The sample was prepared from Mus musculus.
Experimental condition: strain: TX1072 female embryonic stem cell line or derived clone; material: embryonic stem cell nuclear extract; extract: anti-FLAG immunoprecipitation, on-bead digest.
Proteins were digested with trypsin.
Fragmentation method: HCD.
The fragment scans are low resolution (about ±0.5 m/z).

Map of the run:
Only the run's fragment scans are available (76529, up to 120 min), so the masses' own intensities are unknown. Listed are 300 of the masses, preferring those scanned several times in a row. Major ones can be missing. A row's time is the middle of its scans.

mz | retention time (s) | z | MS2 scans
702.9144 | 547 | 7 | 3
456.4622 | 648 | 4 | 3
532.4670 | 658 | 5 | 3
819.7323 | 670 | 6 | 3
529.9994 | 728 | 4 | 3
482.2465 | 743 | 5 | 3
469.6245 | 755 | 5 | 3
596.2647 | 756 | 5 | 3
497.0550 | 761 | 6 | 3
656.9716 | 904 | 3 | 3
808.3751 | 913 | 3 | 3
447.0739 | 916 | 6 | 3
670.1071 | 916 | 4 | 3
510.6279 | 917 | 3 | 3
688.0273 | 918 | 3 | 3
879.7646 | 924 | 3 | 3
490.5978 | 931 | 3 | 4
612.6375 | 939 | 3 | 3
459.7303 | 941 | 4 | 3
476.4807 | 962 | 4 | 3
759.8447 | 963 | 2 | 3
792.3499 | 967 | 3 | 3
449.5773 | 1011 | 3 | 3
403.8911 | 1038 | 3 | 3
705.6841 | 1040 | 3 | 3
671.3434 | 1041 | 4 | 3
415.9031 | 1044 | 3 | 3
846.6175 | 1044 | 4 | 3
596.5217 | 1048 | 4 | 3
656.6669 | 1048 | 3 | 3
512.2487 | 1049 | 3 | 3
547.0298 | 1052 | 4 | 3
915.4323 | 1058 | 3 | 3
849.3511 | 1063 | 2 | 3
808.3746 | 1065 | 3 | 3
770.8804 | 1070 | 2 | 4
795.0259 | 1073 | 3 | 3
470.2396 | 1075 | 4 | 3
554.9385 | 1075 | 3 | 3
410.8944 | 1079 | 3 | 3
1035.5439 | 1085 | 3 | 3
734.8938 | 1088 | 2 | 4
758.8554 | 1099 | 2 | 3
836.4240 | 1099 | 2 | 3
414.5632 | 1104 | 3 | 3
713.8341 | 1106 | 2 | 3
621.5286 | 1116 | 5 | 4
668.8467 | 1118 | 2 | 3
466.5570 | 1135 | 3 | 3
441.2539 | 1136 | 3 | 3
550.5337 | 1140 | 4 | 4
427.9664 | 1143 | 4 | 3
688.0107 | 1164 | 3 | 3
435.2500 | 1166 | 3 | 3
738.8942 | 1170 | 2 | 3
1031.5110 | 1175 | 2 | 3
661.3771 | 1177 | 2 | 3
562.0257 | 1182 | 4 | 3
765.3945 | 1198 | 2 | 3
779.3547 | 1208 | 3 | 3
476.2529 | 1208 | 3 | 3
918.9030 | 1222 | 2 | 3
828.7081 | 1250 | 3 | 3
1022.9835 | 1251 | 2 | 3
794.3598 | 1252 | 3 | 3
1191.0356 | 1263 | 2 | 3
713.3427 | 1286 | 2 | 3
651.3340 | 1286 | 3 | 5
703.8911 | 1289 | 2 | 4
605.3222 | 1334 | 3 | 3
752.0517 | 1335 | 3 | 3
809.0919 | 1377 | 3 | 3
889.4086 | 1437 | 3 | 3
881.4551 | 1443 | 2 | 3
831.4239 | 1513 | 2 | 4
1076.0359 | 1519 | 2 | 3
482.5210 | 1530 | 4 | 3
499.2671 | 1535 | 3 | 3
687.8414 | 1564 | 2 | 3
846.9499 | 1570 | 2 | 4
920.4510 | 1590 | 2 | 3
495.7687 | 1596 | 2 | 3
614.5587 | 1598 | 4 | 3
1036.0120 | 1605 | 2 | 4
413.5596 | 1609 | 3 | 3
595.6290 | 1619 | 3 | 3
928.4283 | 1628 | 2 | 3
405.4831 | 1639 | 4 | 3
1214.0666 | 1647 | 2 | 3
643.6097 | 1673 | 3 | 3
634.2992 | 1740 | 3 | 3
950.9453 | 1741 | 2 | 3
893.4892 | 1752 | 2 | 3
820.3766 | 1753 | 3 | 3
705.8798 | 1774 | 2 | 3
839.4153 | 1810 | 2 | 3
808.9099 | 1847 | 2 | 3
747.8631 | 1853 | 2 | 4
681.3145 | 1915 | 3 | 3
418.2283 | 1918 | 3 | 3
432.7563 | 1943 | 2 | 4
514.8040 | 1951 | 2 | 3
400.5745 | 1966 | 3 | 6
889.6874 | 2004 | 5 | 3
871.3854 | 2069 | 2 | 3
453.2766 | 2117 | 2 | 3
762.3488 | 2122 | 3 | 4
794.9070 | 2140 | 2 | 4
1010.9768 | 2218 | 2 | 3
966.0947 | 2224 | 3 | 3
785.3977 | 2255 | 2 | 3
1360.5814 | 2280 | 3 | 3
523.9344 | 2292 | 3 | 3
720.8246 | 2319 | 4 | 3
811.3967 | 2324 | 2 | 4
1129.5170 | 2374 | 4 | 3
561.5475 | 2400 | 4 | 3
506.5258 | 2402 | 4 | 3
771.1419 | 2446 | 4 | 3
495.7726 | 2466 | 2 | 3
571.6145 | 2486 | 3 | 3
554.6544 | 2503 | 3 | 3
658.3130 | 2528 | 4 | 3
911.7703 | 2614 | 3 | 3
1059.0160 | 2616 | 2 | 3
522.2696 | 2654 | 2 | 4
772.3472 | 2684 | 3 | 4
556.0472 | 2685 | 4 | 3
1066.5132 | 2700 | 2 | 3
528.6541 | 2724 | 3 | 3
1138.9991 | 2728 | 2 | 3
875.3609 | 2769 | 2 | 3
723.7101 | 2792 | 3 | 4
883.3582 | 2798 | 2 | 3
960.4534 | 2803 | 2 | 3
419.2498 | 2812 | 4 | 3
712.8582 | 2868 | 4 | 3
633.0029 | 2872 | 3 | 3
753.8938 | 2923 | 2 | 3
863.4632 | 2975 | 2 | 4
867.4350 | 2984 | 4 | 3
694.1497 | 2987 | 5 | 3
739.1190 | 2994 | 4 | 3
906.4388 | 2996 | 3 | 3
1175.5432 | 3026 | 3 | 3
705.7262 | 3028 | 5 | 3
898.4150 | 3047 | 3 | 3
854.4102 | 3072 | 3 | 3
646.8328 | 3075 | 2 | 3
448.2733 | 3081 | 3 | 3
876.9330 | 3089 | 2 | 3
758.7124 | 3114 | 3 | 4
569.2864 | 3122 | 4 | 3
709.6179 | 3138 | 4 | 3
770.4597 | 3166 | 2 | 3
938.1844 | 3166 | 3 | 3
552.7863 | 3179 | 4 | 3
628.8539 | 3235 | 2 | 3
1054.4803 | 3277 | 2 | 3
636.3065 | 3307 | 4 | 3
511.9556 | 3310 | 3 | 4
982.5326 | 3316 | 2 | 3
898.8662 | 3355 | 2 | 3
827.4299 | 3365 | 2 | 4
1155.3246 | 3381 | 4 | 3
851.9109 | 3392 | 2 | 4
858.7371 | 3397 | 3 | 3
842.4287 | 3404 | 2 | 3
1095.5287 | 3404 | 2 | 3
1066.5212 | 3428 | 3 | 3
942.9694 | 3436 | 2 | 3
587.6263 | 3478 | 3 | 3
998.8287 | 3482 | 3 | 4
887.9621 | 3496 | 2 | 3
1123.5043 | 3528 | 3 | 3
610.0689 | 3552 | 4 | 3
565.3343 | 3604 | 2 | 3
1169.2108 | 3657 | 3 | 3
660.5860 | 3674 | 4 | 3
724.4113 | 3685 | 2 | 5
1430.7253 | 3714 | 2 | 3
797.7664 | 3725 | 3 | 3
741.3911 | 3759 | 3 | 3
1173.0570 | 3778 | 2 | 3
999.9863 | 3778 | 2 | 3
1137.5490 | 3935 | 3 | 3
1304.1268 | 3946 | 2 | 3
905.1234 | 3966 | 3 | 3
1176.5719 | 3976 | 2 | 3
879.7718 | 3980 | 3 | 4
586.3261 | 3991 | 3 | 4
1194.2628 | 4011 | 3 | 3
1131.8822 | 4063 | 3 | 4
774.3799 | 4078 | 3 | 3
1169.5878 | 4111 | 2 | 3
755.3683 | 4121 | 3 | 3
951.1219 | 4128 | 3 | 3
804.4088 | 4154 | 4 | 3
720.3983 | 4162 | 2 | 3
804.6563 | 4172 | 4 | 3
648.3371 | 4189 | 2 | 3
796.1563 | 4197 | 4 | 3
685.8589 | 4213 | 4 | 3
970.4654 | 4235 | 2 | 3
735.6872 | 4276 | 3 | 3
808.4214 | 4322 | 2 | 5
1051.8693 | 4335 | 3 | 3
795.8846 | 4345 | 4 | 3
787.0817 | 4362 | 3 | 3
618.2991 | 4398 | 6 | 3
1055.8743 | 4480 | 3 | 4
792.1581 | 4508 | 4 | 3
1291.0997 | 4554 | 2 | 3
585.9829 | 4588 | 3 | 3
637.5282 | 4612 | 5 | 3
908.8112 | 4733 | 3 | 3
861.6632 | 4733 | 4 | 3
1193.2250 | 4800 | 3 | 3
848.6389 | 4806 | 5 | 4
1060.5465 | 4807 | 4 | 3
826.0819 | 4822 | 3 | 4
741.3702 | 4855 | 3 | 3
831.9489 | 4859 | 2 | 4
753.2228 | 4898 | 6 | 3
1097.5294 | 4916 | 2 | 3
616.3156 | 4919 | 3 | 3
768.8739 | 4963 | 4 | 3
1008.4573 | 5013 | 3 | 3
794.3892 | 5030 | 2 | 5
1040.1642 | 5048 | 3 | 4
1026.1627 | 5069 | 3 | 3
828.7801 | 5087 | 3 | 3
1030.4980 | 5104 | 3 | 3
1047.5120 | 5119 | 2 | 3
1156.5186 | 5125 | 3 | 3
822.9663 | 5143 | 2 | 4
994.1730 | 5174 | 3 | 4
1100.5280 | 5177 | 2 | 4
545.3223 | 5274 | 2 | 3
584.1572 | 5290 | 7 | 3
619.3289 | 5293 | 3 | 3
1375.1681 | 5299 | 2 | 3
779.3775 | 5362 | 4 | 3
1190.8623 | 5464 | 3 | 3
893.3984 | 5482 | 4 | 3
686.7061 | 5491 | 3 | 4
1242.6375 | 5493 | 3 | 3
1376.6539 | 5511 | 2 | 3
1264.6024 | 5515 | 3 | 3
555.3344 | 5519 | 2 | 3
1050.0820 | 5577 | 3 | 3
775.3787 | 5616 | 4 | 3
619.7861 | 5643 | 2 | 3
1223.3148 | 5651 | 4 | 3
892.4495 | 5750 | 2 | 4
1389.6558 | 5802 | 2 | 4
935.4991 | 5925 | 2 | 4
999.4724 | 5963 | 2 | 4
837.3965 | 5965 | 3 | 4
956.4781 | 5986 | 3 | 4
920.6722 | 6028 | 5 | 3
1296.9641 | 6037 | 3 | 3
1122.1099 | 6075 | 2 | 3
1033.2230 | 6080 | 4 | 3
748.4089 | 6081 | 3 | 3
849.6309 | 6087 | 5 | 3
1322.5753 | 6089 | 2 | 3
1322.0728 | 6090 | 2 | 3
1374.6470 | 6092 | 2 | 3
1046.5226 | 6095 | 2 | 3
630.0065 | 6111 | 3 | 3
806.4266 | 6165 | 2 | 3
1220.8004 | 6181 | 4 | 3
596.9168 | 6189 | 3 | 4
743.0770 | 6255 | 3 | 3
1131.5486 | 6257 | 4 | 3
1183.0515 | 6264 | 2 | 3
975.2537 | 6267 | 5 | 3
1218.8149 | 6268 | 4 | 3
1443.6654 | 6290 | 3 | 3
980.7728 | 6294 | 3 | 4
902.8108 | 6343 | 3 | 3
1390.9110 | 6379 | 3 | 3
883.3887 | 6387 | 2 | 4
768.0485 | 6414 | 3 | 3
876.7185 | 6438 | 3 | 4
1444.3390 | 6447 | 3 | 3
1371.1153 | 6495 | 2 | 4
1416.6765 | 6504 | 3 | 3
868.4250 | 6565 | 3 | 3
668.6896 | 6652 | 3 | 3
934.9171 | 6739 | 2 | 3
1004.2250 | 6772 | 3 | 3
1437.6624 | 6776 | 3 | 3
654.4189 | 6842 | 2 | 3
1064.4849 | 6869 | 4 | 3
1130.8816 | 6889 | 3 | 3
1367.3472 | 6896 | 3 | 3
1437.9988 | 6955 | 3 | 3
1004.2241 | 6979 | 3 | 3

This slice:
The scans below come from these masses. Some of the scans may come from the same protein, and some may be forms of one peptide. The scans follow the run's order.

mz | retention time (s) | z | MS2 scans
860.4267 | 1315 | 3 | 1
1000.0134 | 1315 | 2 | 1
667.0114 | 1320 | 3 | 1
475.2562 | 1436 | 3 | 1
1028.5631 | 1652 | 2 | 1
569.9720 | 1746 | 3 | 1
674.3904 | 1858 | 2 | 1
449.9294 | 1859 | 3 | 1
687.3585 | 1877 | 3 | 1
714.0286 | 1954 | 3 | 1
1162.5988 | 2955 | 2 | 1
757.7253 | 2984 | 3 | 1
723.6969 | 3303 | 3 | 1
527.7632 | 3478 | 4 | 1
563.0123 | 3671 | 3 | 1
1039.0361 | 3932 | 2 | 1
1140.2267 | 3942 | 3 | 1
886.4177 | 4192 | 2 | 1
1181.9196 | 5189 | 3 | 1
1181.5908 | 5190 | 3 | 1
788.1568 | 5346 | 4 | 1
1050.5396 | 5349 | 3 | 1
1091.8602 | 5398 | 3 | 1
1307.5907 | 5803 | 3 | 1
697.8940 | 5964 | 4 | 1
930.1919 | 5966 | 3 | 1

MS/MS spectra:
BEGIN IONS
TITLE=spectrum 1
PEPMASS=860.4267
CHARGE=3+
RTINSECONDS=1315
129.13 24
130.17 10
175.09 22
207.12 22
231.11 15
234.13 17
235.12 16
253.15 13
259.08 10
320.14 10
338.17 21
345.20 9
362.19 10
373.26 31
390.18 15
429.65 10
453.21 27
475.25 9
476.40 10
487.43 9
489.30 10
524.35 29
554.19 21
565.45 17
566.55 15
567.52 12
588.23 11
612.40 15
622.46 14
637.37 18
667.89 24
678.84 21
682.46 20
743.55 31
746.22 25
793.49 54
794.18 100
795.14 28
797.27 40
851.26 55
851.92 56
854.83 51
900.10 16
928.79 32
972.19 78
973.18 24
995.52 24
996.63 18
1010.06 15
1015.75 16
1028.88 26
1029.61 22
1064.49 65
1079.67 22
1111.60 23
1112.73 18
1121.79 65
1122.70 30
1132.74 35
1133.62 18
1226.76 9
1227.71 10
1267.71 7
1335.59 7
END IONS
Fragment assignments: 175.09 y1 +R; 554.19 y4 +YSE; 682.46 y5 +K; 995.52 y8 +EAI; 1132.74 y9 +H; 900.10 y15^2; 928.79 y16^2 +G; 972.19 y17^2 +S; 1028.88 y18^2 +L; 1064.49 y19^2 +A; 1121.79 y20^2 +D; 794.18 y21^3 +H; 338.17 b3 +SLH; 453.21 b4 +D; 524.35 b5 +A; 637.37 b6 +L; 667.89 b13^2; 1227.71 y10-H2O; 320.14 b3-H2O; 854.83 precursor-H2O^3; 996.63 y8 M+1; 1133.62 y9 M+1
Best hit: SLHDALSGHTSNNIHEAIKYSER
Chance of being right: 99%
Competing matches: n/a
Protein: Elongator complex protein 3 (Elp3, Q9CZX0)

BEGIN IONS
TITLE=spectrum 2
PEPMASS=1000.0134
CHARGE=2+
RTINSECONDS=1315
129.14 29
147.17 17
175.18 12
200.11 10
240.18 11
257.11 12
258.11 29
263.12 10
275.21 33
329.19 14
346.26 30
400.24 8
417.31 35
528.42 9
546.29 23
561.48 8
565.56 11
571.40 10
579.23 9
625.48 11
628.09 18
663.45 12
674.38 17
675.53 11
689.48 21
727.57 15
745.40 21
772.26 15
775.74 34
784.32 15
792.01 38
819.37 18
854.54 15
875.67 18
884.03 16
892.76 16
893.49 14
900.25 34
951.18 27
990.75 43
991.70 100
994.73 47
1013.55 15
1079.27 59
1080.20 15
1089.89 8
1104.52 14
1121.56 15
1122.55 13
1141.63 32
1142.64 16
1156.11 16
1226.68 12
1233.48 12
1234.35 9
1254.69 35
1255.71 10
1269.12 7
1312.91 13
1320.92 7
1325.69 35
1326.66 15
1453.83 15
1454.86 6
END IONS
Fragment assignments: 147.17 y1 +K; 275.21 y2 +Q; 346.26 y3 +A; 417.31 y4 +A; 546.29 y5 +E; 674.38 y6 +Q; 745.40 y7 +A; 900.25 y16^2; 329.19 b3 +AEQ; 772.26 b7; 1013.55 b9 +QL; 1141.63 b10 +Q; 571.40 b10^2; 1254.69 b11 +L; 628.09 b11^2; 1325.69 b12 +A; 663.45 b12^2; 1453.83 b13 +Q; 792.01 b14^2 +E; 129.14 y1-H2O; 257.11 y2-H2O; 258.11 y2-NH3; 400.24 y4-NH3; 1226.68 a11; 990.75 precursor-H2O^2; 1142.64 b10 M+1; 1255.71 b11 M+1; 1326.66 b12 M+1
Best hit: AEQESARQLQLAQEAAQK
Chance of being right: 99%
Competing matches: n/a
Protein: Plectin (Plec, Q9QXS1)

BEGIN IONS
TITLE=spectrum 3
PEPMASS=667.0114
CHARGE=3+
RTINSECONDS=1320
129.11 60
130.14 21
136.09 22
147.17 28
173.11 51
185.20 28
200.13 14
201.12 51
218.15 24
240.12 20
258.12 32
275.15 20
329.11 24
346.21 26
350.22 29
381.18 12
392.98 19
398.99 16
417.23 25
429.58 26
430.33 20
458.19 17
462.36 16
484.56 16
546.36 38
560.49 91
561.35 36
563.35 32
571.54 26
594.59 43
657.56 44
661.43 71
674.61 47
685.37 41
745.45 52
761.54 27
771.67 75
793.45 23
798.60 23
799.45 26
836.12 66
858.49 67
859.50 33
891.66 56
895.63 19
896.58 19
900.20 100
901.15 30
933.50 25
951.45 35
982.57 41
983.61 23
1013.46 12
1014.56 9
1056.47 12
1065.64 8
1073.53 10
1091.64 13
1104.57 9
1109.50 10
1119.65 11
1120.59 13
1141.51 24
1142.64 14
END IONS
The same neutral mass as scan 2, at another charge and at about the same time. Shared peaks include scan 2's b10^2, y1, y2, y3, y4, y5, y7 and y16^2.
Fragment assignments: 147.17 y1 +K; 275.15 y2 +Q; 346.21 y3 +A; 417.23 y4 +A; 546.36 y5 +E; 745.45 y7 +AQ; 858.49 y8 +L; 771.67 y14^2; 836.12 y15^2 +E; 900.20 y16^2 +Q; 201.12 b2 +AE; 329.11 b3 +Q; 458.19 b4 +E; 1013.46 b9; 1141.51 b10 +Q; 571.54 b10^2; 129.11 y1-H2O; 173.11 a2; 661.43 precursor-H2O^3; 859.50 y8 M+1; 1014.56 b9 M+1; 1142.64 b10 M+1
Best hit: AEQESARQLQLAQEAAQK
Chance of being right: 99%
Competing matches: n/a
Protein: Plectin (Plec, Q9QXS1)

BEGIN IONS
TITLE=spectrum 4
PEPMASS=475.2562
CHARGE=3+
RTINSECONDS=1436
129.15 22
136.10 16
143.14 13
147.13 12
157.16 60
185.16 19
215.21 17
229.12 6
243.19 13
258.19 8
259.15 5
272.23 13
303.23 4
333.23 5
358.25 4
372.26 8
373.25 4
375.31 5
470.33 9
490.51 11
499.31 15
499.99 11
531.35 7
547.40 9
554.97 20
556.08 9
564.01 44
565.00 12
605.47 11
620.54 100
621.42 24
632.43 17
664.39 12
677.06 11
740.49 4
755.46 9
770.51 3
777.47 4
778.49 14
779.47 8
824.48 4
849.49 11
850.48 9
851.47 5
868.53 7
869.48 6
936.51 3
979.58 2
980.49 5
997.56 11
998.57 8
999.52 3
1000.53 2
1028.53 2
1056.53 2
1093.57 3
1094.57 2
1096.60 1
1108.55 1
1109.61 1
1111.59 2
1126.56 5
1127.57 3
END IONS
Fragment assignments: 147.13 y1 +K; 333.23 y3 +GE; 470.33 y4 +H; 755.46 y6 +ER; 868.53 y7 +I; 997.56 y8 +E; 499.31 y8^2; 1126.56 y9 +E; 564.01 y9^2; 620.54 y10^2 +L; 677.06 y11^2 +L; 185.16 b2 +AL; 129.15 y1-H2O; 258.19 y2-H2O; 979.58 y8-H2O; 980.49 y8-NH3; 490.51 y8-H2O^2; 554.97 y9-H2O^2; 936.51 b8-H2O; 157.16 a2; 998.57 y8 M+1; 1127.57 y9 M+1
Best hit: ALLEEIERHGEK
Chance of being right: 99%
Competing matches: n/a
Protein: Plectin (Plec, Q9QXS1)

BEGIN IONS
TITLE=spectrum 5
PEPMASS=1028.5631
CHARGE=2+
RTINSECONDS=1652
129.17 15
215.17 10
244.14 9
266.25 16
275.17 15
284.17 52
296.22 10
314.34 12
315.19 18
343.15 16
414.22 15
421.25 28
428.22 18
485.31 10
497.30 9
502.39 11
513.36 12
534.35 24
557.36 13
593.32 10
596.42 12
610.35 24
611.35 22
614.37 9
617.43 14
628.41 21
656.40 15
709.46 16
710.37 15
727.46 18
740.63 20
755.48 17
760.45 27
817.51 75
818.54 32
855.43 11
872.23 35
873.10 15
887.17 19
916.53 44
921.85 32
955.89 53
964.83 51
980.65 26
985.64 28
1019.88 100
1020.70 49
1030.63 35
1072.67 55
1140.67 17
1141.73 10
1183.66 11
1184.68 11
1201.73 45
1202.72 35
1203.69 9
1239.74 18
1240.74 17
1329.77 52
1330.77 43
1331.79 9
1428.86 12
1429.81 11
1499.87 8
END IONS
Fragment assignments: 284.17 y2 +HK; 421.25 y3 +H; 534.35 y4 +L; 760.45 y6 +PE; 817.51 y7 +G; 916.53 y8 +V; 1072.67 y10 +GV; 1201.73 y11 +E; 1329.77 y12 +K; 1428.86 y13 +V; 1499.87 y14 +A; 872.23 y16^2 +NE; 921.85 y17^2 +V; 215.17 b2 +LT; 314.34 b3 +V; 428.22 b4 +N; 557.36 b5 +E; 628.41 b6 +A; 727.46 b7 +V; 855.43 b8 +K; 1140.67 b11 +EGV; 1239.74 b12 +V; 887.17 b17^2; 955.89 b18^2 +H; 129.17 y1-H2O; 266.25 y2-H2O; 1183.66 y11-H2O; 296.22 b3-H2O; 610.35 b6-H2O; 709.46 b7-H2O; 1019.88 precursor-H2O^2; 818.54 y7 M+1; 1141.73 b11 M+1; 1202.72 y11 M+1; 1240.74 b12 M+1; 1330.77 y12 M+1; 1429.81 y13 M+1
Best hit: LTVNEAVKEGVVGPELHHK
Chance of being right: 99%
Competing matches: n/a
Protein: Plectin (Plec, Q9QXS1)

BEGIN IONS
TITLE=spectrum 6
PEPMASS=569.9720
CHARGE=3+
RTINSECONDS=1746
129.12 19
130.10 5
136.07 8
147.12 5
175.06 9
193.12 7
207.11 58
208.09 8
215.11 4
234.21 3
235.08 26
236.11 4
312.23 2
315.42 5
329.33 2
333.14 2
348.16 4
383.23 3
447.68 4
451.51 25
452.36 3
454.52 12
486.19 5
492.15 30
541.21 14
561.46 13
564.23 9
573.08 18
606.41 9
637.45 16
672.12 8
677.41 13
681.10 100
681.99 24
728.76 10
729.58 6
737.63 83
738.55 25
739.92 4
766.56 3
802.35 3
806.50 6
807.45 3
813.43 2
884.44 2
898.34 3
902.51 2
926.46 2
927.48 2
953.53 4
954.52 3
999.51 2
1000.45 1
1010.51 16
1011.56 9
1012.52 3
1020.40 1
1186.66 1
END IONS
Fragment assignments: 175.06 y1 +R; 451.51 y7^2; 573.08 y9^2 +KD; 637.45 y10^2 +E; 681.10 y11^2 +S; 454.52 y11^3; 737.63 y12^2 +L; 492.15 y12^3; 541.21 y13^3 +F; 235.08 b2 +SF; 348.16 b3 +L; 447.68 b8^2; 884.44 y7-NH3; 999.51 y8-NH3; 207.11 a2; 728.76 y12-H2O^2 or y12-NH3^2; 1000.45 y8-NH3 M+1
Best hit: SFLSEKDSLLQRER
Chance of being right: 99%
Competing matches: n/a
Protein: Plectin (Plec, Q9QXS1)

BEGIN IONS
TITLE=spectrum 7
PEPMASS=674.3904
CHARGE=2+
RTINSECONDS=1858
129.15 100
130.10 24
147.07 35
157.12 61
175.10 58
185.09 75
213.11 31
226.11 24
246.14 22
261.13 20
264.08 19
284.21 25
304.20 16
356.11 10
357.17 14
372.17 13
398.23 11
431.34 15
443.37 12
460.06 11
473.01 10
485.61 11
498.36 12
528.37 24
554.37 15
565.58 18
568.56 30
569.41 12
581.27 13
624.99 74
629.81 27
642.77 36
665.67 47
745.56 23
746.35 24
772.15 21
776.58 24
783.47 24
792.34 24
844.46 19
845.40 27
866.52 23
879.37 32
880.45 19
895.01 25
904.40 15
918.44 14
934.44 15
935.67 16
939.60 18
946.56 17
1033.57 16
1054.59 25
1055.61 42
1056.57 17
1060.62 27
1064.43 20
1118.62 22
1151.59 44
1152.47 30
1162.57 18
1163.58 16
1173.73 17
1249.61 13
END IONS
Fragment assignments: 175.10 y1 +R; 398.23 y6^2; 568.56 y9^2 +AIR; 213.11 b2 +LV; 284.21 b3 +A; 783.47 b7; 946.56 b8 +Y; 1060.62 b9 +N; 1173.73 b10 +L; 157.12 y1-H2O; 934.44 y7-NH3; 1118.62 y9-NH3; 185.09 a2; 665.67 precursor-H2O^2
Best hit: LVAIRTEYNLR
Chance of being right: 99%
Competing matches: n/a
Protein: Plectin (Plec, Q9QXS1)

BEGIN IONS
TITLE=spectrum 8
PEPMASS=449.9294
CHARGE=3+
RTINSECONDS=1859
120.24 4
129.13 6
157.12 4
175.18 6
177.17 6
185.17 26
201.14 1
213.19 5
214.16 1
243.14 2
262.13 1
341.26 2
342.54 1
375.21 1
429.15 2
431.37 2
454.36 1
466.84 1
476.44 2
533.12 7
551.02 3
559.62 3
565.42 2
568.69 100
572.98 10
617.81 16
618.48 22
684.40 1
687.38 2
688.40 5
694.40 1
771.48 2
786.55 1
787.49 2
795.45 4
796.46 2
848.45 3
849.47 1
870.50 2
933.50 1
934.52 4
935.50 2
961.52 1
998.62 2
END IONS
The same neutral mass as scan 7, at another charge and at about the same time. Shared peaks include scan 7's b2, y1 and y9^2.
Fragment assignments: 175.18 y1 +R; 565.42 y4 +YNL; 694.40 y5 +E; 795.45 y6 +T; 476.44 y7^2 +R; 533.12 y8^2 +I; 568.69 y9^2 +A; 617.81 y10^2 +V; 213.19 b2 +LV; 157.12 y1-H2O; 934.52 y7-NH3; 185.17 a2; 796.46 y6 M+1; 935.50 y7-NH3 M+1
Best hit: LVAIRTEYNLR
Chance of being right: 99%
Competing matches: n/a
Protein: Plectin (Plec, Q9QXS1)

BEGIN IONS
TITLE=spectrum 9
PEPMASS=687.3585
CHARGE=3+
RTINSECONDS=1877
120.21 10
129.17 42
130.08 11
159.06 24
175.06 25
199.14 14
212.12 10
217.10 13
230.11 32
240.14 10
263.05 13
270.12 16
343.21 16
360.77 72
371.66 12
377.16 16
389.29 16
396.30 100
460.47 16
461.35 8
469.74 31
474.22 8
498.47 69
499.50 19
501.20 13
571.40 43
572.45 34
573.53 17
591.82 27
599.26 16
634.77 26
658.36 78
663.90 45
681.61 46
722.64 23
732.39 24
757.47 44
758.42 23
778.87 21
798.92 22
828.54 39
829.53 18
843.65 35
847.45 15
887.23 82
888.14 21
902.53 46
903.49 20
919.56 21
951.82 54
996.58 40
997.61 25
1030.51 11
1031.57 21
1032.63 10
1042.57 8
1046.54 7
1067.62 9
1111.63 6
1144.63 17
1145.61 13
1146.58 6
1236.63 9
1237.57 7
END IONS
Fragment assignments: 175.06 y1 +R; 389.29 y3 +TL; 732.39 y6 +VED; 902.53 y8 +GL; 658.36 y11^2 +RQK; 722.64 y12^2 +E; 843.65 y14^2 +EL; 951.82 y16^2 +ES; 634.77 y16^3; 663.90 y17^3 +S; 159.06 b2 +AS; 270.12 b3-H2O or y2-H2O; 591.82 y15^3 or b16^3; 599.26 b6-H2O or b11-H2O^2; 778.87 b14^2 or y13^2; 887.23 y15^2 or b16^2; 1030.51 b9 or y9; 681.61 precursor-H2O^3; 903.49 y8 M+1
Best hit: ASESELERQKGLVEDTLR
Chance of being right: 99%
Competing matches: n/a
Protein: Plectin (Plec, Q9QXS1)

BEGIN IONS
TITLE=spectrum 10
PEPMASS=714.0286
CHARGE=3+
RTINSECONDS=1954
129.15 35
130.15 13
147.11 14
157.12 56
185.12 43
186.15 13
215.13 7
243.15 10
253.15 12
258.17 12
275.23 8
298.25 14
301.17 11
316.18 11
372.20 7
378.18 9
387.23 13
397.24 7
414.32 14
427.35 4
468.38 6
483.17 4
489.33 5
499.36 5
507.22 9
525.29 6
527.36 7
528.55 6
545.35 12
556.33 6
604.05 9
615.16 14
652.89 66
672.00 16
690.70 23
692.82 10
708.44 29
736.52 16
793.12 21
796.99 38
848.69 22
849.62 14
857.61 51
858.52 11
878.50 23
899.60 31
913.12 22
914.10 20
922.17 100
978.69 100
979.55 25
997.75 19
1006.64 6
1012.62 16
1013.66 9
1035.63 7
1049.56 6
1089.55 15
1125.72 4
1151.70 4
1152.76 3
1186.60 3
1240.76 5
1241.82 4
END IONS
Against scan 4, this peptide measures about 716.32 Da heavier. Shared peaks include scan 4's b2 and y1. Shifted by that mass, divided by the ion's charge: scan 4's y3 to 1049.56 (y9 here), y4 to 1186.60 (y10 here), y8^2 to 857.61 (y14^2 here), y9^2 to 922.17 (y15^2 here), y10^2 to 978.69 (y16^2 here).
Fragment assignments: 147.11 y1 +K; 275.23 y2 +Q; 378.18 y3 +C; 507.22 y4 +E; 1049.56 y9; 525.29 y9^2; 1186.60 y10 +H; 672.00 y11^2 +R; 736.52 y12^2 +E; 793.12 y13^2 +I; 857.61 y14^2 +E; 922.17 y15^2 +E; 615.16 y15^3; 978.69 y16^2 +L; 652.89 y16^3; 690.70 y17^3 +L; 185.12 b2 +AL; 298.25 b3 +L; 427.35 b4 +E; 556.33 b5 +E; 545.35 b14^3; 997.75 b17^2 +ECQ; 129.15 y1-H2O; 258.17 y2-NH3; 489.33 y4-H2O; 913.12 y15-H2O^2; 157.12 a2
Best hit: ALLEEIERHGEKVEECQK
Chance of being right: 99%
Competing matches: n/a
Protein: Plectin (Plec, Q9QXS1)

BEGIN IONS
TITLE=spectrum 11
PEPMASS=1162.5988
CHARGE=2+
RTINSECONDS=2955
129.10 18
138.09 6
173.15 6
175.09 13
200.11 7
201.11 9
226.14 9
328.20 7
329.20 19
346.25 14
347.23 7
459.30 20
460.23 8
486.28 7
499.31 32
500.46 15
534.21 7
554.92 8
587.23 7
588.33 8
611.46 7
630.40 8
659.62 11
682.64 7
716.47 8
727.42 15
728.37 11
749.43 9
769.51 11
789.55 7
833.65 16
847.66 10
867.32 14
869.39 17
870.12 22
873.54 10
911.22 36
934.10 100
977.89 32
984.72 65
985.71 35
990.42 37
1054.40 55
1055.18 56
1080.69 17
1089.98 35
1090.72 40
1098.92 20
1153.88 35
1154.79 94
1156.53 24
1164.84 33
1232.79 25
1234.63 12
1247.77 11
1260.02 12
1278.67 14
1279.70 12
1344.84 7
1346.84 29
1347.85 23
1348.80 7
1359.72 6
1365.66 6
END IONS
Fragment assignments: 346.25 y3 +QAK; 459.30 y4 +I; 588.33 y5 +E; 659.62 y6 +A; 1090.72 y10; 1359.72 y12 +LR; 934.10 y16^2; 201.11 b2 +SI; 329.20 b3 +Q; 587.23 b5 +EE; 1234.63 b10; 833.65 b14^2; 1054.40 b18^2; 129.10 y1-H2O; 200.11 y2-H2O; 328.20 y3-H2O; 1344.84 b11-H2O; 173.15 a2; 869.39 y15^2 or b15^2; 1153.88 precursor-H2O^2; 460.23 y4 M+1
Best hit: SIQEELQHLRQSSEAEIQAK
Chance of being right: 99%
Competing matches: n/a
Protein: Plectin (Plec, Q9QXS1)

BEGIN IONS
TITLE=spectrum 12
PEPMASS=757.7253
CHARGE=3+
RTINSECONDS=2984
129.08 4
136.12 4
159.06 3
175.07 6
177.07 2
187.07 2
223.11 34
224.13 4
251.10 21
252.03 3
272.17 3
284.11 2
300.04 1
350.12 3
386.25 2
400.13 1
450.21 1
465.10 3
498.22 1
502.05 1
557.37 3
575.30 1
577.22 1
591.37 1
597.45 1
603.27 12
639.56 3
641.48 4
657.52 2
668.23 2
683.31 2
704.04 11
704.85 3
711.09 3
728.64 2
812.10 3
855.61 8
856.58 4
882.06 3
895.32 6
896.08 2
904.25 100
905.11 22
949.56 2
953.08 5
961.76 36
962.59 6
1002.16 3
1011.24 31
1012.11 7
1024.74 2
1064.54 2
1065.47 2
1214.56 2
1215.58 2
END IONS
Fragment assignments: 175.07 y1 +R; 704.04 y11^2; 812.10 y13^2 +TD; 855.61 y14^2 +S; 904.25 y15^2 +P; 603.27 y15^3; 961.76 y16^2 +D; 641.48 y16^3; 1011.24 y17^2 +V; 251.10 b2 +SY; 350.12 b3 +V; 465.10 b4 +D; 1002.16 y17-H2O^2; 223.11 a2; 136.12 imm(Y)
Best hit: SYVDPSTDERLSYTQLLKR
Chance of being right: 99%
Competing matches: n/a
Protein: Plectin (Plec, Q9QXS1)

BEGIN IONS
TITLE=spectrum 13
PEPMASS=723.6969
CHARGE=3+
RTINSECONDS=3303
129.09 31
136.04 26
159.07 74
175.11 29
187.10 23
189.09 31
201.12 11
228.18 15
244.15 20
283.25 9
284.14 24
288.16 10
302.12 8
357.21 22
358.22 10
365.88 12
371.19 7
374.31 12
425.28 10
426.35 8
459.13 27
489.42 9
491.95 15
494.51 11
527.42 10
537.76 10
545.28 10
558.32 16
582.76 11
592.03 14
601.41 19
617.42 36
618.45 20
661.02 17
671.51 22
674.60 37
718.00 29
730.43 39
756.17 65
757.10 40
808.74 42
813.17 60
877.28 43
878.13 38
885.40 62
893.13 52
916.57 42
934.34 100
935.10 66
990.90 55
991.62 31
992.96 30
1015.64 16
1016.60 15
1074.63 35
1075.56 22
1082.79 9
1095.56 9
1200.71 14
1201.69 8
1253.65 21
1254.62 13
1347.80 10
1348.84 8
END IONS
Fragment assignments: 175.11 y1 +R; 374.31 y3 +AK; 489.42 y4 +D; 617.42 y5 +Q; 730.43 y6 +L; 365.88 y6^2; 916.57 y7 +W; 494.51 y8^2 +A; 1074.63 y9 +S; 537.76 y9^2; 885.40 b7; 491.95 b8^2 +P; 1095.56 b9 +L; 592.03 b10^2 +S; 1253.65 b11 +A; 934.34 b16^2; 357.21 y3-NH3; 582.76 b10-H2O^2; 718.00 precursor-H2O^3; 136.04 imm(Y); 159.07 imm(W); 1075.56 y9 M+1; 1254.62 b11 M+1
Best hit: YYRESADPLSAWLQDAKR
Chance of being right: 99%
Competing matches: n/a
Protein: Plectin (Plec, Q9QXS1)

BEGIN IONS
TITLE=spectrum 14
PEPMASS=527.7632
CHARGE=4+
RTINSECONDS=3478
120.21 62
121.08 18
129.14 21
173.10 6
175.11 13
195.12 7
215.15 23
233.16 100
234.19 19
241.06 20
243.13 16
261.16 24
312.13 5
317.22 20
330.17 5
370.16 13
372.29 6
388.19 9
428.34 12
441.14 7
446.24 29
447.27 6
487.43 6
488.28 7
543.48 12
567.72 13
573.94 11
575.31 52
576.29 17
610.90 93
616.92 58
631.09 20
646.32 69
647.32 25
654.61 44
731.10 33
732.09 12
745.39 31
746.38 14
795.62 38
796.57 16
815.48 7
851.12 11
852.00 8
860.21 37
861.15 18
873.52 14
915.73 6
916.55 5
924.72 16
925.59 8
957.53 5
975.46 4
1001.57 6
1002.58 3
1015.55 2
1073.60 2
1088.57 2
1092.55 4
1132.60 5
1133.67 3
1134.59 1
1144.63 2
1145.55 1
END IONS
Fragment assignments: 175.11 y1 +R; 317.22 y3 +AA; 446.24 y4 +E; 575.31 y5 +E; 646.32 y6 +A; 745.39 y7 +V; 873.52 y8 +Q; 1001.57 y9 +K; 1132.60 y10 +M; 631.09 y11^2 +K; 731.10 y13^2 +AE; 795.62 y14^2 +E; 860.21 y15^2 +E; 573.94 y15^3; 924.72 y16^2 +E; 616.92 y16^3; 654.61 y17^3 +L; 261.16 b2 +FL; 851.12 y15-H2O^2; 243.13 b2-H2O; 233.16 a2; 120.21 imm(F); 447.27 y4 M+1; 576.29 y5 M+1; 647.32 y6 M+1; 746.38 y7 M+1; 1002.58 y9 M+1; 1133.67 y10 M+1
Best hit: FLEEEAEKMKQVAEEAAR
Chance of being right: 99%
Competing matches: n/a
Protein: Plectin (Plec, Q9QXS1)

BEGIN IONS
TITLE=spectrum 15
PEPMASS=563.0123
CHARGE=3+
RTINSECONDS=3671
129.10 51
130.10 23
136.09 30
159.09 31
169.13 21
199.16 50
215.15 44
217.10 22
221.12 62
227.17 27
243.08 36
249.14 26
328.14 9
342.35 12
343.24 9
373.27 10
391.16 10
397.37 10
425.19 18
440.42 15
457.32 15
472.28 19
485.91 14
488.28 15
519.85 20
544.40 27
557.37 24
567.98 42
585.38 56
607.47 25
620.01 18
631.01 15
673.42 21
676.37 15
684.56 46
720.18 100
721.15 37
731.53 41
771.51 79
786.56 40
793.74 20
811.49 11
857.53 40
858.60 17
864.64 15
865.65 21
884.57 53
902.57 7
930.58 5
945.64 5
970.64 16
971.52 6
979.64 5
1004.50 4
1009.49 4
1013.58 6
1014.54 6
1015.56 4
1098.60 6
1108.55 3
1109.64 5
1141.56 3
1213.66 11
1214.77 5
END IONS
Fragment assignments: none
Best hit: unknown

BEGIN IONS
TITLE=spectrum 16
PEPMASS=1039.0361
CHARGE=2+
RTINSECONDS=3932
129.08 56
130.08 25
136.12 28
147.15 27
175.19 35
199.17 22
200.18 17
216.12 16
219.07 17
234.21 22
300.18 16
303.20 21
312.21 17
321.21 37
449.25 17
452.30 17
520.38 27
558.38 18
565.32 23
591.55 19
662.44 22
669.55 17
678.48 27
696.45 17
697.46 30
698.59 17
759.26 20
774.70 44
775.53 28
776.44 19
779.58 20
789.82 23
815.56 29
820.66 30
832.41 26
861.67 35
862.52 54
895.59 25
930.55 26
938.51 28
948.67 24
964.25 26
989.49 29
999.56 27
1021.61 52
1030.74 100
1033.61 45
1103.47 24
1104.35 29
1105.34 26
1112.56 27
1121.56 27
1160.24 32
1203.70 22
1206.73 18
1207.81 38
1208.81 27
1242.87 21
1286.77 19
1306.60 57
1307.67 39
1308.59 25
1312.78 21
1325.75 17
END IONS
Fragment assignments: 147.15 y1 +K; 234.21 y2 +S; 321.21 y3 +S; 449.25 y4 +Q; 520.38 y5 +A; 591.55 y6 +A; 662.44 y7 +A; 219.07 b2 +SM; 779.58 b15^2; 129.08 y1-H2O; 216.12 y2-H2O; 303.20 y3-H2O; 999.56 y10-H2O; 1325.75 y13-H2O; 300.18 b3-H2O; 558.38 b5-H2O; 1286.77 y12 or b12
Best hit: SMVEEGTGLRLLEAAAQSSK
Chance of being right: 99%
Competing matches: n/a
Protein: Plectin (Plec, Q9QXS1)

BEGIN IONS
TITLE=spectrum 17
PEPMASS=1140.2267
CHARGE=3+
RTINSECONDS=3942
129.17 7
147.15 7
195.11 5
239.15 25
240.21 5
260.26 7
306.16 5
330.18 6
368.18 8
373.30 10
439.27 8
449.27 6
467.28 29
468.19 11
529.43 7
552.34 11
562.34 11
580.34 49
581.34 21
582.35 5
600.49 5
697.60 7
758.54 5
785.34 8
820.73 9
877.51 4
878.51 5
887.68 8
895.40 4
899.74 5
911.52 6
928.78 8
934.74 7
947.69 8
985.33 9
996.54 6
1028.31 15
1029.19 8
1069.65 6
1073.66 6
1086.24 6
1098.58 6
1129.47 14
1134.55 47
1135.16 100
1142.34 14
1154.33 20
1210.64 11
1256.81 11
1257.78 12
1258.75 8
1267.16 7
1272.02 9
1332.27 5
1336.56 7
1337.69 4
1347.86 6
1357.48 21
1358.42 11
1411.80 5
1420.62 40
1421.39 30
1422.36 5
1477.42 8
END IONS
Fragment assignments: 147.15 y1 +K; 260.26 y2 +I; 373.30 y3 +L; 529.43 y5 +GV; 758.54 y8 +SAA; 887.68 y9 +E; 1256.81 y14; 697.60 y15^2 +H; 899.74 y19^2; 1028.31 y22^2 +SLG; 1142.34 y24^2 +ND; 1272.02 y26^2 +EE; 1420.62 y29^2 +PAE; 239.15 b2 +HT; 368.18 b3 +E; 467.28 b4 +V; 580.34 b5 +L; 877.51 b8 +PAE; 129.17 y1-H2O; 449.27 b4-H2O; 562.34 b5-H2O; 1257.78 b25-H2O^2; 552.34 a5; 1134.55 precursor-H2O^3; 468.19 b4 M+1; 581.34 b5 M+1
Best hit: HTEVLPAEEENDSLGTESSHGAGALESAAGVLIK
Chance of being right: 99%
Competing matches: n/a
Protein: Enhancer of mRNA-decapping protein 4 (Edc4, Q3UJB9)

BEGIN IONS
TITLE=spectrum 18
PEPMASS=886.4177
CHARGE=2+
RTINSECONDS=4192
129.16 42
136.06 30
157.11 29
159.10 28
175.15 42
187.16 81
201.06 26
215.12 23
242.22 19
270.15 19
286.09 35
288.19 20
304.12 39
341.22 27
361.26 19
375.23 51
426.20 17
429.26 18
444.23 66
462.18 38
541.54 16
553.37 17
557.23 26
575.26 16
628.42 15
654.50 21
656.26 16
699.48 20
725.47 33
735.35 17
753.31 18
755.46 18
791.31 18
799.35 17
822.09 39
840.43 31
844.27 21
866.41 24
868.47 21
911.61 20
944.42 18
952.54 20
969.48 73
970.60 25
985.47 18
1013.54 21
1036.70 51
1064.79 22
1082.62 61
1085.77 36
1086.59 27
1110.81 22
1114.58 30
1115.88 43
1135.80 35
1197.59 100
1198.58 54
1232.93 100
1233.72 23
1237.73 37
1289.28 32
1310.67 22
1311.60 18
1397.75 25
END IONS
Fragment assignments: 175.15 y1 +R; 288.19 y2 +L; 553.37 y4 +QH; 654.50 y5 +T; 725.47 y6 +A; 840.43 y7 +D; 969.48 y8 +E; 1082.62 y9 +I; 1197.59 y10 +D; 1310.67 y11 +I; 1397.75 y12 +S; 699.48 y12^2; 735.35 y13^2 +A; 201.06 b2 +[Acetyl]-AS; 304.12 b3 +C; 375.23 b4 +A; 462.18 b5 +S; 575.26 b6 +I; 799.35 b15^2; 157.11 y1-H2O; 270.15 y2-H2O; 952.54 y8-NH3; 286.09 b3-H2O; 444.23 b5-H2O; 557.23 b6-H2O; 970.60 y8 M+1; 1198.58 y10 M+1; 1311.60 y11 M+1
Best hit: [Acetyl]-ASCASIDIEDATQHLR
Chance of being right: 99%
Competing matches: n/a
Protein: Enhancer of mRNA-decapping protein 4 (Edc4, Q3UJB9)

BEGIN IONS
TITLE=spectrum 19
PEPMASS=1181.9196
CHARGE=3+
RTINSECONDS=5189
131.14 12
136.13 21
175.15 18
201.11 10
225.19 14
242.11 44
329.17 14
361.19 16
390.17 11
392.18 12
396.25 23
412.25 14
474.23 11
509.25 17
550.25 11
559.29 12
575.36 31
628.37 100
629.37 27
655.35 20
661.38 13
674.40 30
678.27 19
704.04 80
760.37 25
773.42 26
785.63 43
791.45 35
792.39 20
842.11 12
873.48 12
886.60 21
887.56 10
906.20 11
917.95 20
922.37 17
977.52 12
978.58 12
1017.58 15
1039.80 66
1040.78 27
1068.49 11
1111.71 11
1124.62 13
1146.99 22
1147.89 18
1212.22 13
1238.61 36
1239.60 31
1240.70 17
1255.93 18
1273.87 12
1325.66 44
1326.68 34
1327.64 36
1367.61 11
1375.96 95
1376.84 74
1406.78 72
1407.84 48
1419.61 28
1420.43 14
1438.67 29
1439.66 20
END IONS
Fragment assignments: 175.15 y1 +R; 474.23 y4 +NKG; 575.36 y5 +T; 674.40 y6 +V; 773.42 y7 +V; 886.60 y8 +L; 1017.58 y9 +M; 1406.78 y12 +PYE; 704.04 y12^2; 785.63 y13^2 +Y; 842.11 y14^2 +I; 1039.80 y18^2; 1212.22 y22^2; 1255.93 y23^2 +S; 1327.64 y25^2 +SG; 1375.96 y26^2 +P; 917.95 y26^3; 1419.61 y27^2 +S; 242.11 b2 +LQ; 329.17 b3 +S; 559.29 b5 +TE; 977.52 b9; 225.19 b2-NH3; 412.25 b4-H2O; 873.48 b8-NH3; 661.38 y17^3 or b13^2; 136.13 imm(Y); 887.56 y8 M+1; 1407.84 y12 M+1
Best hit: LQSTEFSPSGSEAGSPGLQ[Deamidated]IYPYEMLVVTNKGR
Chance of being right: 70%
Competing matches: LQSTEFSPSGSEAGSPGLQIYPYEMLVVTNKGR as its M+1 isotope (confidence 20%)
Protein: Isoform 2 of Dematin (Dmtn, Q9WV69-2)

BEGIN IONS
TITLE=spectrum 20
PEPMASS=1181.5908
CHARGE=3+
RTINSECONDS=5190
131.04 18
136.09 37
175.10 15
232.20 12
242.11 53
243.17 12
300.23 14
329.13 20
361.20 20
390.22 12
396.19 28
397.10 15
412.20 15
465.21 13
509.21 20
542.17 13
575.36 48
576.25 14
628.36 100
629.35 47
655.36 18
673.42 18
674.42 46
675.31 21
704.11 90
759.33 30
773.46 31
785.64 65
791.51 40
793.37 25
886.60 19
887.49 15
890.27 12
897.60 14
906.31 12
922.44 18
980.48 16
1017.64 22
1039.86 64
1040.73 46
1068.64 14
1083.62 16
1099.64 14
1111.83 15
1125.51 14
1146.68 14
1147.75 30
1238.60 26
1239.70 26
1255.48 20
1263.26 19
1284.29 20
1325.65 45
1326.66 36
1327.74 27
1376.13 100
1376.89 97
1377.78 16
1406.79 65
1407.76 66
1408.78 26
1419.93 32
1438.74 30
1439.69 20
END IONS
Fragment assignments: 175.10 y1 +R; 232.20 y2 +G; 575.36 y5 +TNK; 674.42 y6 +V; 773.46 y7 +V; 886.60 y8 +L; 1017.64 y9 +M; 1146.68 y10 +E; 1406.79 y12 +PY; 704.11 y12^2; 785.64 y13^2 +Y; 1039.86 y18^2; 1111.83 y20^2 +GS; 1255.48 y23^2 +SEA; 1376.13 y26^2 +PSG; 242.11 b2 +LQ; 329.13 b3 +S; 793.37 b7; 412.20 b4-H2O; 542.17 b5-NH3; 655.36 y11^2 or y17-H2O^3; 136.09 imm(Y); 576.25 y5 M+1; 675.31 y6 M+1; 1407.76 y12 M+1
Best hit: LQSTEFSPSGSEAGSPGLQIYPYEMLVVTNKGR
Chance of being right: 99%
Competing matches: n/a
Protein: Isoform 2 of Dematin (Dmtn, Q9WV69-2)

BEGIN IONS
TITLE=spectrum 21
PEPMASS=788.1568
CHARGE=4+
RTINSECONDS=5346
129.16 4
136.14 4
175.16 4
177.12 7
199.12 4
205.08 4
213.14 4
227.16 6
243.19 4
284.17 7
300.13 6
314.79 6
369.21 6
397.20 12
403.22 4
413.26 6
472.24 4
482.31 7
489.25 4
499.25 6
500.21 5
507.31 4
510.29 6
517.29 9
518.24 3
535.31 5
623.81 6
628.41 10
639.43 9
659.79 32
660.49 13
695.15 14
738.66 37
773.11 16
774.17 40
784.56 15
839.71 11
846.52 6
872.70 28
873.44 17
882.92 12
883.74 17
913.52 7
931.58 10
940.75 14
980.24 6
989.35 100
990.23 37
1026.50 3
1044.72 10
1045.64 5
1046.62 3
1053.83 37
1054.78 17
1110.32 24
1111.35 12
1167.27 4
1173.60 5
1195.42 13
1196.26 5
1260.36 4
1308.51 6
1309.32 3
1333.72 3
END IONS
Fragment assignments: 175.16 y1 +R; 695.15 y13^2; 738.66 y14^2 +S; 774.17 y15^2 +A; 839.71 y16^2 +M; 882.92 y17^2 +S; 940.75 y18^2 +D; 989.35 y19^2 +P; 1053.83 y20^2 +E; 1110.32 y21^2 +I; 1195.42 y23^2 +GL; 1308.51 y25^2 +PE; 205.08 b2 +GF; 535.31 b6; 1173.60 b12; 517.29 b6-H2O; 913.52 b10-H2O; 1026.50 b11-H2O; 177.12 a2; 659.79 y19^3 or y12^2; 872.70 y25^3 or b18-H2O^2; 931.58 b10 or y18-H2O^2; 1044.72 b11 or y20-H2O^2; 518.24 b6-H2O M+1
Best hit: GFGSSVPEGLIEPDSMASAASALHLLSPRPR
Chance of being right: 98%
Competing matches: n/a
Protein: Enhancer of mRNA-decapping protein 4 (Edc4, Q3UJB9) (or a close relative)

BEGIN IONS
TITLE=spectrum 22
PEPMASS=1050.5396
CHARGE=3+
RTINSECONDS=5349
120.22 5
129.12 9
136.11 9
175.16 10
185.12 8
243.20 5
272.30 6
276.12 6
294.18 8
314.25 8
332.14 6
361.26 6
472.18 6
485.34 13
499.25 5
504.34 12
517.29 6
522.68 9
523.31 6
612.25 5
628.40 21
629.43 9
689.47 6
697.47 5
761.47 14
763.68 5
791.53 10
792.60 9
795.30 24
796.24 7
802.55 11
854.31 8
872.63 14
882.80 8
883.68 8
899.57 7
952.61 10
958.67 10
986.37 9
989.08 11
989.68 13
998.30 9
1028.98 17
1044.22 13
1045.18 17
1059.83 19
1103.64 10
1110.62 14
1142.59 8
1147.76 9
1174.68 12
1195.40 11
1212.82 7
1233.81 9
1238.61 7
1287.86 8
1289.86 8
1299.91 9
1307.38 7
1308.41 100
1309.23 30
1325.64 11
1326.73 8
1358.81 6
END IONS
The same neutral mass as scan 21, in a different charge state and at about the same time. Recurring here: scan 21's y1, y19^2, y23^2 and y25^2.
Fragment assignments: 175.16 y1 +R; 272.30 y2 +P; 612.25 y5 +SPR; 989.08 y19^2; 1195.40 y23^2; 1308.41 y25^2 +PE; 761.47 b8; 802.55 b16^2; 952.61 b20^2; 958.67 y8-NH3; 517.29 b6-H2O; 1147.76 b24-H2O^2; 872.63 b18-H2O^2 or y25^3; 120.22 imm(F)
Best hit: GFGSSVPEGLIEPDSMASAASALHLLSPRPR
Chance of being right: 90%
Competing matches: n/a
Protein: Enhancer of mRNA-decapping protein 4 (Edc4, Q3UJB9) (or a close relative)

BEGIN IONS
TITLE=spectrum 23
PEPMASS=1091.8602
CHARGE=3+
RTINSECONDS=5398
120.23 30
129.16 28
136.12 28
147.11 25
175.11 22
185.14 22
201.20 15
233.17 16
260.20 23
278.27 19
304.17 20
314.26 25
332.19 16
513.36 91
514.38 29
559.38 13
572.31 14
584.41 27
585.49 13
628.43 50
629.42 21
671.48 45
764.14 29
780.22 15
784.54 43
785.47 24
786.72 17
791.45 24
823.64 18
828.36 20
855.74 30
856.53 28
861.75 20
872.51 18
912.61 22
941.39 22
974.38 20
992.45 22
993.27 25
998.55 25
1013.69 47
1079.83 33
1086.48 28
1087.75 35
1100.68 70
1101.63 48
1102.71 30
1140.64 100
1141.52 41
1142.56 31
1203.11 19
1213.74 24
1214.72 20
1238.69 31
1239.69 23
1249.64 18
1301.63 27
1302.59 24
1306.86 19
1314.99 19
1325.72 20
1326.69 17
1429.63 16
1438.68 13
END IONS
Fragment assignments: 147.11 y1 +K; 260.20 y2 +L; 513.36 y5 +PGV; 584.41 y6 +A; 671.48 y7 +S; 784.54 y8 +L; 912.61 y9 +Q; 1013.69 y10 +T; 1100.68 y11 +S; 1213.74 y12 +L; 764.14 y15^2 +PSE; 332.19 b5^2; 998.55 b8 +STF; 129.16 y1-H2O; 1301.63 b11 or b24^2; 1429.63 b13 or b27^2; 120.23 imm(F); 136.12 imm(Y); 514.38 y5 M+1; 585.49 y6 M+1; 785.47 y8 M+1; 1101.63 y11 M+1; 1214.72 y12 M+1
Best hit: YRDLDSTFCSLGASDDPSELSTQLSAPGVLK as its M+1 isotope
Chance of being right: 99%
Competing matches: n/a
Protein: Ras-associating and dilute domain-containing protein (Radil, Q69Z89)

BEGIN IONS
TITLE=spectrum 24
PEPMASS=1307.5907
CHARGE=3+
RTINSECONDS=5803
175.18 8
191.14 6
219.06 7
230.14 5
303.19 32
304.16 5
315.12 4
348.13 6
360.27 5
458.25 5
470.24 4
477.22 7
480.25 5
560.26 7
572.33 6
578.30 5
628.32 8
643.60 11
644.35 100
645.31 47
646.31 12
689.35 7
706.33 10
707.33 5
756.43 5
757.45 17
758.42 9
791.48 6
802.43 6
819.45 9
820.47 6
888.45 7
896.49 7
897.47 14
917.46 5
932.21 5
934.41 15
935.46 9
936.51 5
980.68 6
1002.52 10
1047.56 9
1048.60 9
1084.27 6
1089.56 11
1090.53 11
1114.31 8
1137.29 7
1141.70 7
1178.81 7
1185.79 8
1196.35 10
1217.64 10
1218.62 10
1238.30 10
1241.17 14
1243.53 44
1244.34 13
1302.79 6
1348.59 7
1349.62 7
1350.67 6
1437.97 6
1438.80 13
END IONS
Fragment assignments: 175.18 y1 +R; 303.19 y2 +Q; 644.35 y5 +PED; 757.45 y6 +I; 888.45 y7 +M; 1002.52 y8 +N; 1089.56 y9 +S; 1217.64 y10 +Q; 1348.59 y11 +M; 1437.97 y27^2; 219.06 b2 +AF; 348.13 b3 +E; 477.22 b4 +E; 578.30 b5 +T; 706.33 b6 +Q; 819.45 b7 +I; 934.41 b8 +D; 1047.56 b9 +I; 560.26 b5-H2O; 689.35 b6-NH3; 802.43 b7-NH3; 917.46 b8-NH3; 191.14 a2; 791.48 a7; 645.31 y5 M+1; 707.33 b6 M+1; 758.42 y6 M+1; 820.47 b7 M+1; 935.46 b8 M+1; 1349.62 y11 M+1
Best hit: AFEETQIDIPGGGSHGGSSMSLWEVMQSNMIPEDQR
Chance of being right: 99%
Competing matches: n/a
Protein: Plectin (Plec, Q9QXS1)

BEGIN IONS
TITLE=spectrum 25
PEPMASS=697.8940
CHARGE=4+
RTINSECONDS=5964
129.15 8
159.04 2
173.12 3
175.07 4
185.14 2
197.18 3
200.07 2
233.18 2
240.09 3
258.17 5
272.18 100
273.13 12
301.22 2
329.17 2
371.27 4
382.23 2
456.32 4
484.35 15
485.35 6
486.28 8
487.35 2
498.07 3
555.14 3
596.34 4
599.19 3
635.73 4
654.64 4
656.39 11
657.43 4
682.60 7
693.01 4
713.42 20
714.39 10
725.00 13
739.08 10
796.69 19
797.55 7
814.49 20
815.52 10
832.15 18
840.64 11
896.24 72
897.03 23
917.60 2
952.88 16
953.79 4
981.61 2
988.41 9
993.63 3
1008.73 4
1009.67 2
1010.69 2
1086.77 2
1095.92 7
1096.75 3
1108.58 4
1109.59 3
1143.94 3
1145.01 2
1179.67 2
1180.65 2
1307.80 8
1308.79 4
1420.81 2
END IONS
Fragment assignments: 175.07 y1 +R; 272.18 y2 +P; 486.28 y4 +VD; 656.39 y6 +GI; 713.42 y7 +G; 814.49 y8 +T; 258.17 b2 +KE; 371.27 b3 +L; 484.35 b4 +I; 682.60 b12^2; 739.08 b13^2 +L; 796.69 b14^2 +D; 832.15 b15^2 +A; 896.24 b16^2 +Q; 952.88 b17^2 +L; 988.41 b18^2 +A; 1307.80 b25^2; 1108.58 y11-H2O; 1179.67 y12-H2O; 240.09 b2-H2O; 1086.77 b21-H2O^2; 485.35 b4 M+1; 487.35 y4 M+1; 657.43 y6 M+1; 714.39 y7 M+1; 815.52 y8 M+1
Best hit: KELIPAEEALRLLDAQLATGGIVDPR
Chance of being right: 99%
Competing matches: n/a
Protein: Plectin (Plec, Q9QXS1)

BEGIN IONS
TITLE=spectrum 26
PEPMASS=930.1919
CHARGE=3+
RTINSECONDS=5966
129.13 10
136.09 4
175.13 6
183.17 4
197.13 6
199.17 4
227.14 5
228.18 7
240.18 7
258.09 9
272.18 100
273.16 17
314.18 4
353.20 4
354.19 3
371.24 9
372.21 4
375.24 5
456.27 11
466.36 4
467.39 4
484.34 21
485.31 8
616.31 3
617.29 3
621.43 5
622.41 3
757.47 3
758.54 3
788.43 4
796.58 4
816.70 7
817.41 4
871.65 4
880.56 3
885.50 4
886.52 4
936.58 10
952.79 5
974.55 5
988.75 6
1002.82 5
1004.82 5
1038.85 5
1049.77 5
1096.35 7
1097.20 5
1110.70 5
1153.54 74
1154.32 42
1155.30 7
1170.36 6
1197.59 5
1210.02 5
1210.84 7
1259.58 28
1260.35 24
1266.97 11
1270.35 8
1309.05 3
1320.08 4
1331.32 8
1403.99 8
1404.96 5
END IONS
The same neutral mass as scan 25, in a different charge state and at about the same time. Recurring here: scan 25's b2, b3, b4, b17^2, y1 and y2.
Fragment assignments: 175.13 y1 +R; 272.18 y2 +P; 885.50 y9; 1197.59 y12 +AQL; 1004.82 y19^2; 1153.54 y22^2 +PAE; 258.09 b2 +KE; 371.24 b3 +L; 484.34 b4 +I; 952.79 b17^2; 1259.58 b24^2; 240.18 b2-H2O; 353.20 b3-H2O; 466.36 b4-H2O; 485.31 b4 M+1
Best hit: KELIPAEEALRLLDAQLATGGIVDPR
Chance of being right: 90%
Competing matches: n/a
Protein: Plectin (Plec, Q9QXS1)

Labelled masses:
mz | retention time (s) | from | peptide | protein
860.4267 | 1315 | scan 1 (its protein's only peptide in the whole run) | SLHDALSGHTSNNIHEAIKYSER | Elp3 (rests on one peptide)
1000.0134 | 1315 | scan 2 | AEQESARQLQLAQEAAQK | Plec
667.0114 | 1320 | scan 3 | AEQESARQLQLAQEAAQK | Plec
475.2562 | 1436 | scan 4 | ALLEEIERHGEK | Plec
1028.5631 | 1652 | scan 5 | LTVNEAVKEGVVGPELHHK | Plec
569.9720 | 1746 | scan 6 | SFLSEKDSLLQRER | Plec
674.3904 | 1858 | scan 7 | LVAIRTEYNLR | Plec
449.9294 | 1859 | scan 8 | LVAIRTEYNLR | Plec
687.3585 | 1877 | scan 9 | ASESELERQKGLVEDTLR | Plec
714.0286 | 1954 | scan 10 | ALLEEIERHGEKVEECQK | Plec
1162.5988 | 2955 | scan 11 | SIQEELQHLRQSSEAEIQAK | Plec
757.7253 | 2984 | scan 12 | SYVDPSTDERLSYTQLLKR | Plec
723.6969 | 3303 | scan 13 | YYRESADPLSAWLQDAKR | Plec
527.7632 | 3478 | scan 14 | FLEEEAEKMKQVAEEAAR | Plec
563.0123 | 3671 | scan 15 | unknown | -
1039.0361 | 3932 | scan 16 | SMVEEGTGLRLLEAAAQSSK | Plec
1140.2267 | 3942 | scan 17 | HTEVLPAEEENDSLGTESSHGAGALESAAGVLIK | Edc4
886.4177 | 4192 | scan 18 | [Acetyl]-ASCASIDIEDATQHLR | Edc4
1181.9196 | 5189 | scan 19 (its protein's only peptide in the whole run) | LQSTEFSPSGSEAGSPGLQ[Deamidated]IYPYEMLVVTNKGR (uncertain) | Dmtn (rests on one peptide)
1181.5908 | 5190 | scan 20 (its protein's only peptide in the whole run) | LQSTEFSPSGSEAGSPGLQIYPYEMLVVTNKGR | Dmtn (rests on one peptide)
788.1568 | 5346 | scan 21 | GFGSSVPEGLIEPDSMASAASALHLLSPRPR | Edc4 (or a close relative)
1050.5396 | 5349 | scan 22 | GFGSSVPEGLIEPDSMASAASALHLLSPRPR | Edc4 (or a close relative)
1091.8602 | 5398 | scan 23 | YRDLDSTFCSLGASDDPSELSTQLSAPGVLK as its M+1 isotope | Radil
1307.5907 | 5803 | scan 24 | AFEETQIDIPGGGSHGGSSMSLWEVMQSNMIPEDQR | Plec
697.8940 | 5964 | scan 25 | KELIPAEEALRLLDAQLATGGIVDPR | Plec
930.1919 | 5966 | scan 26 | KELIPAEEALRLLDAQLATGGIVDPR | Plec

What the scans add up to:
- Scans 2, 3, 4, 5, 6, 7, 8, 9, 10, 11, 12, 13, 14, 16, 24, 25 and 26: 14 peptides of Plectin (Plec, Q9QXS1). These scans cover residues 629-639, 1356-1373, 1398-1415, 1562-1581, 2046-2063, 2173-2190, 2410-2427, 2639-2652, 2892-2910, 3710-3745, 3932-3957, 3989-4007 and 4597-4616 of its 4691 residues.
- Scans 17, 18, 21 and 22: 3 peptides of Enhancer of mRNA-decapping protein 4 (Edc4, Q3UJB9). These scans cover residues 2-17, 474-507 and 759-789 of its 1406 residues. 1 of the peptides could also come from a close relative.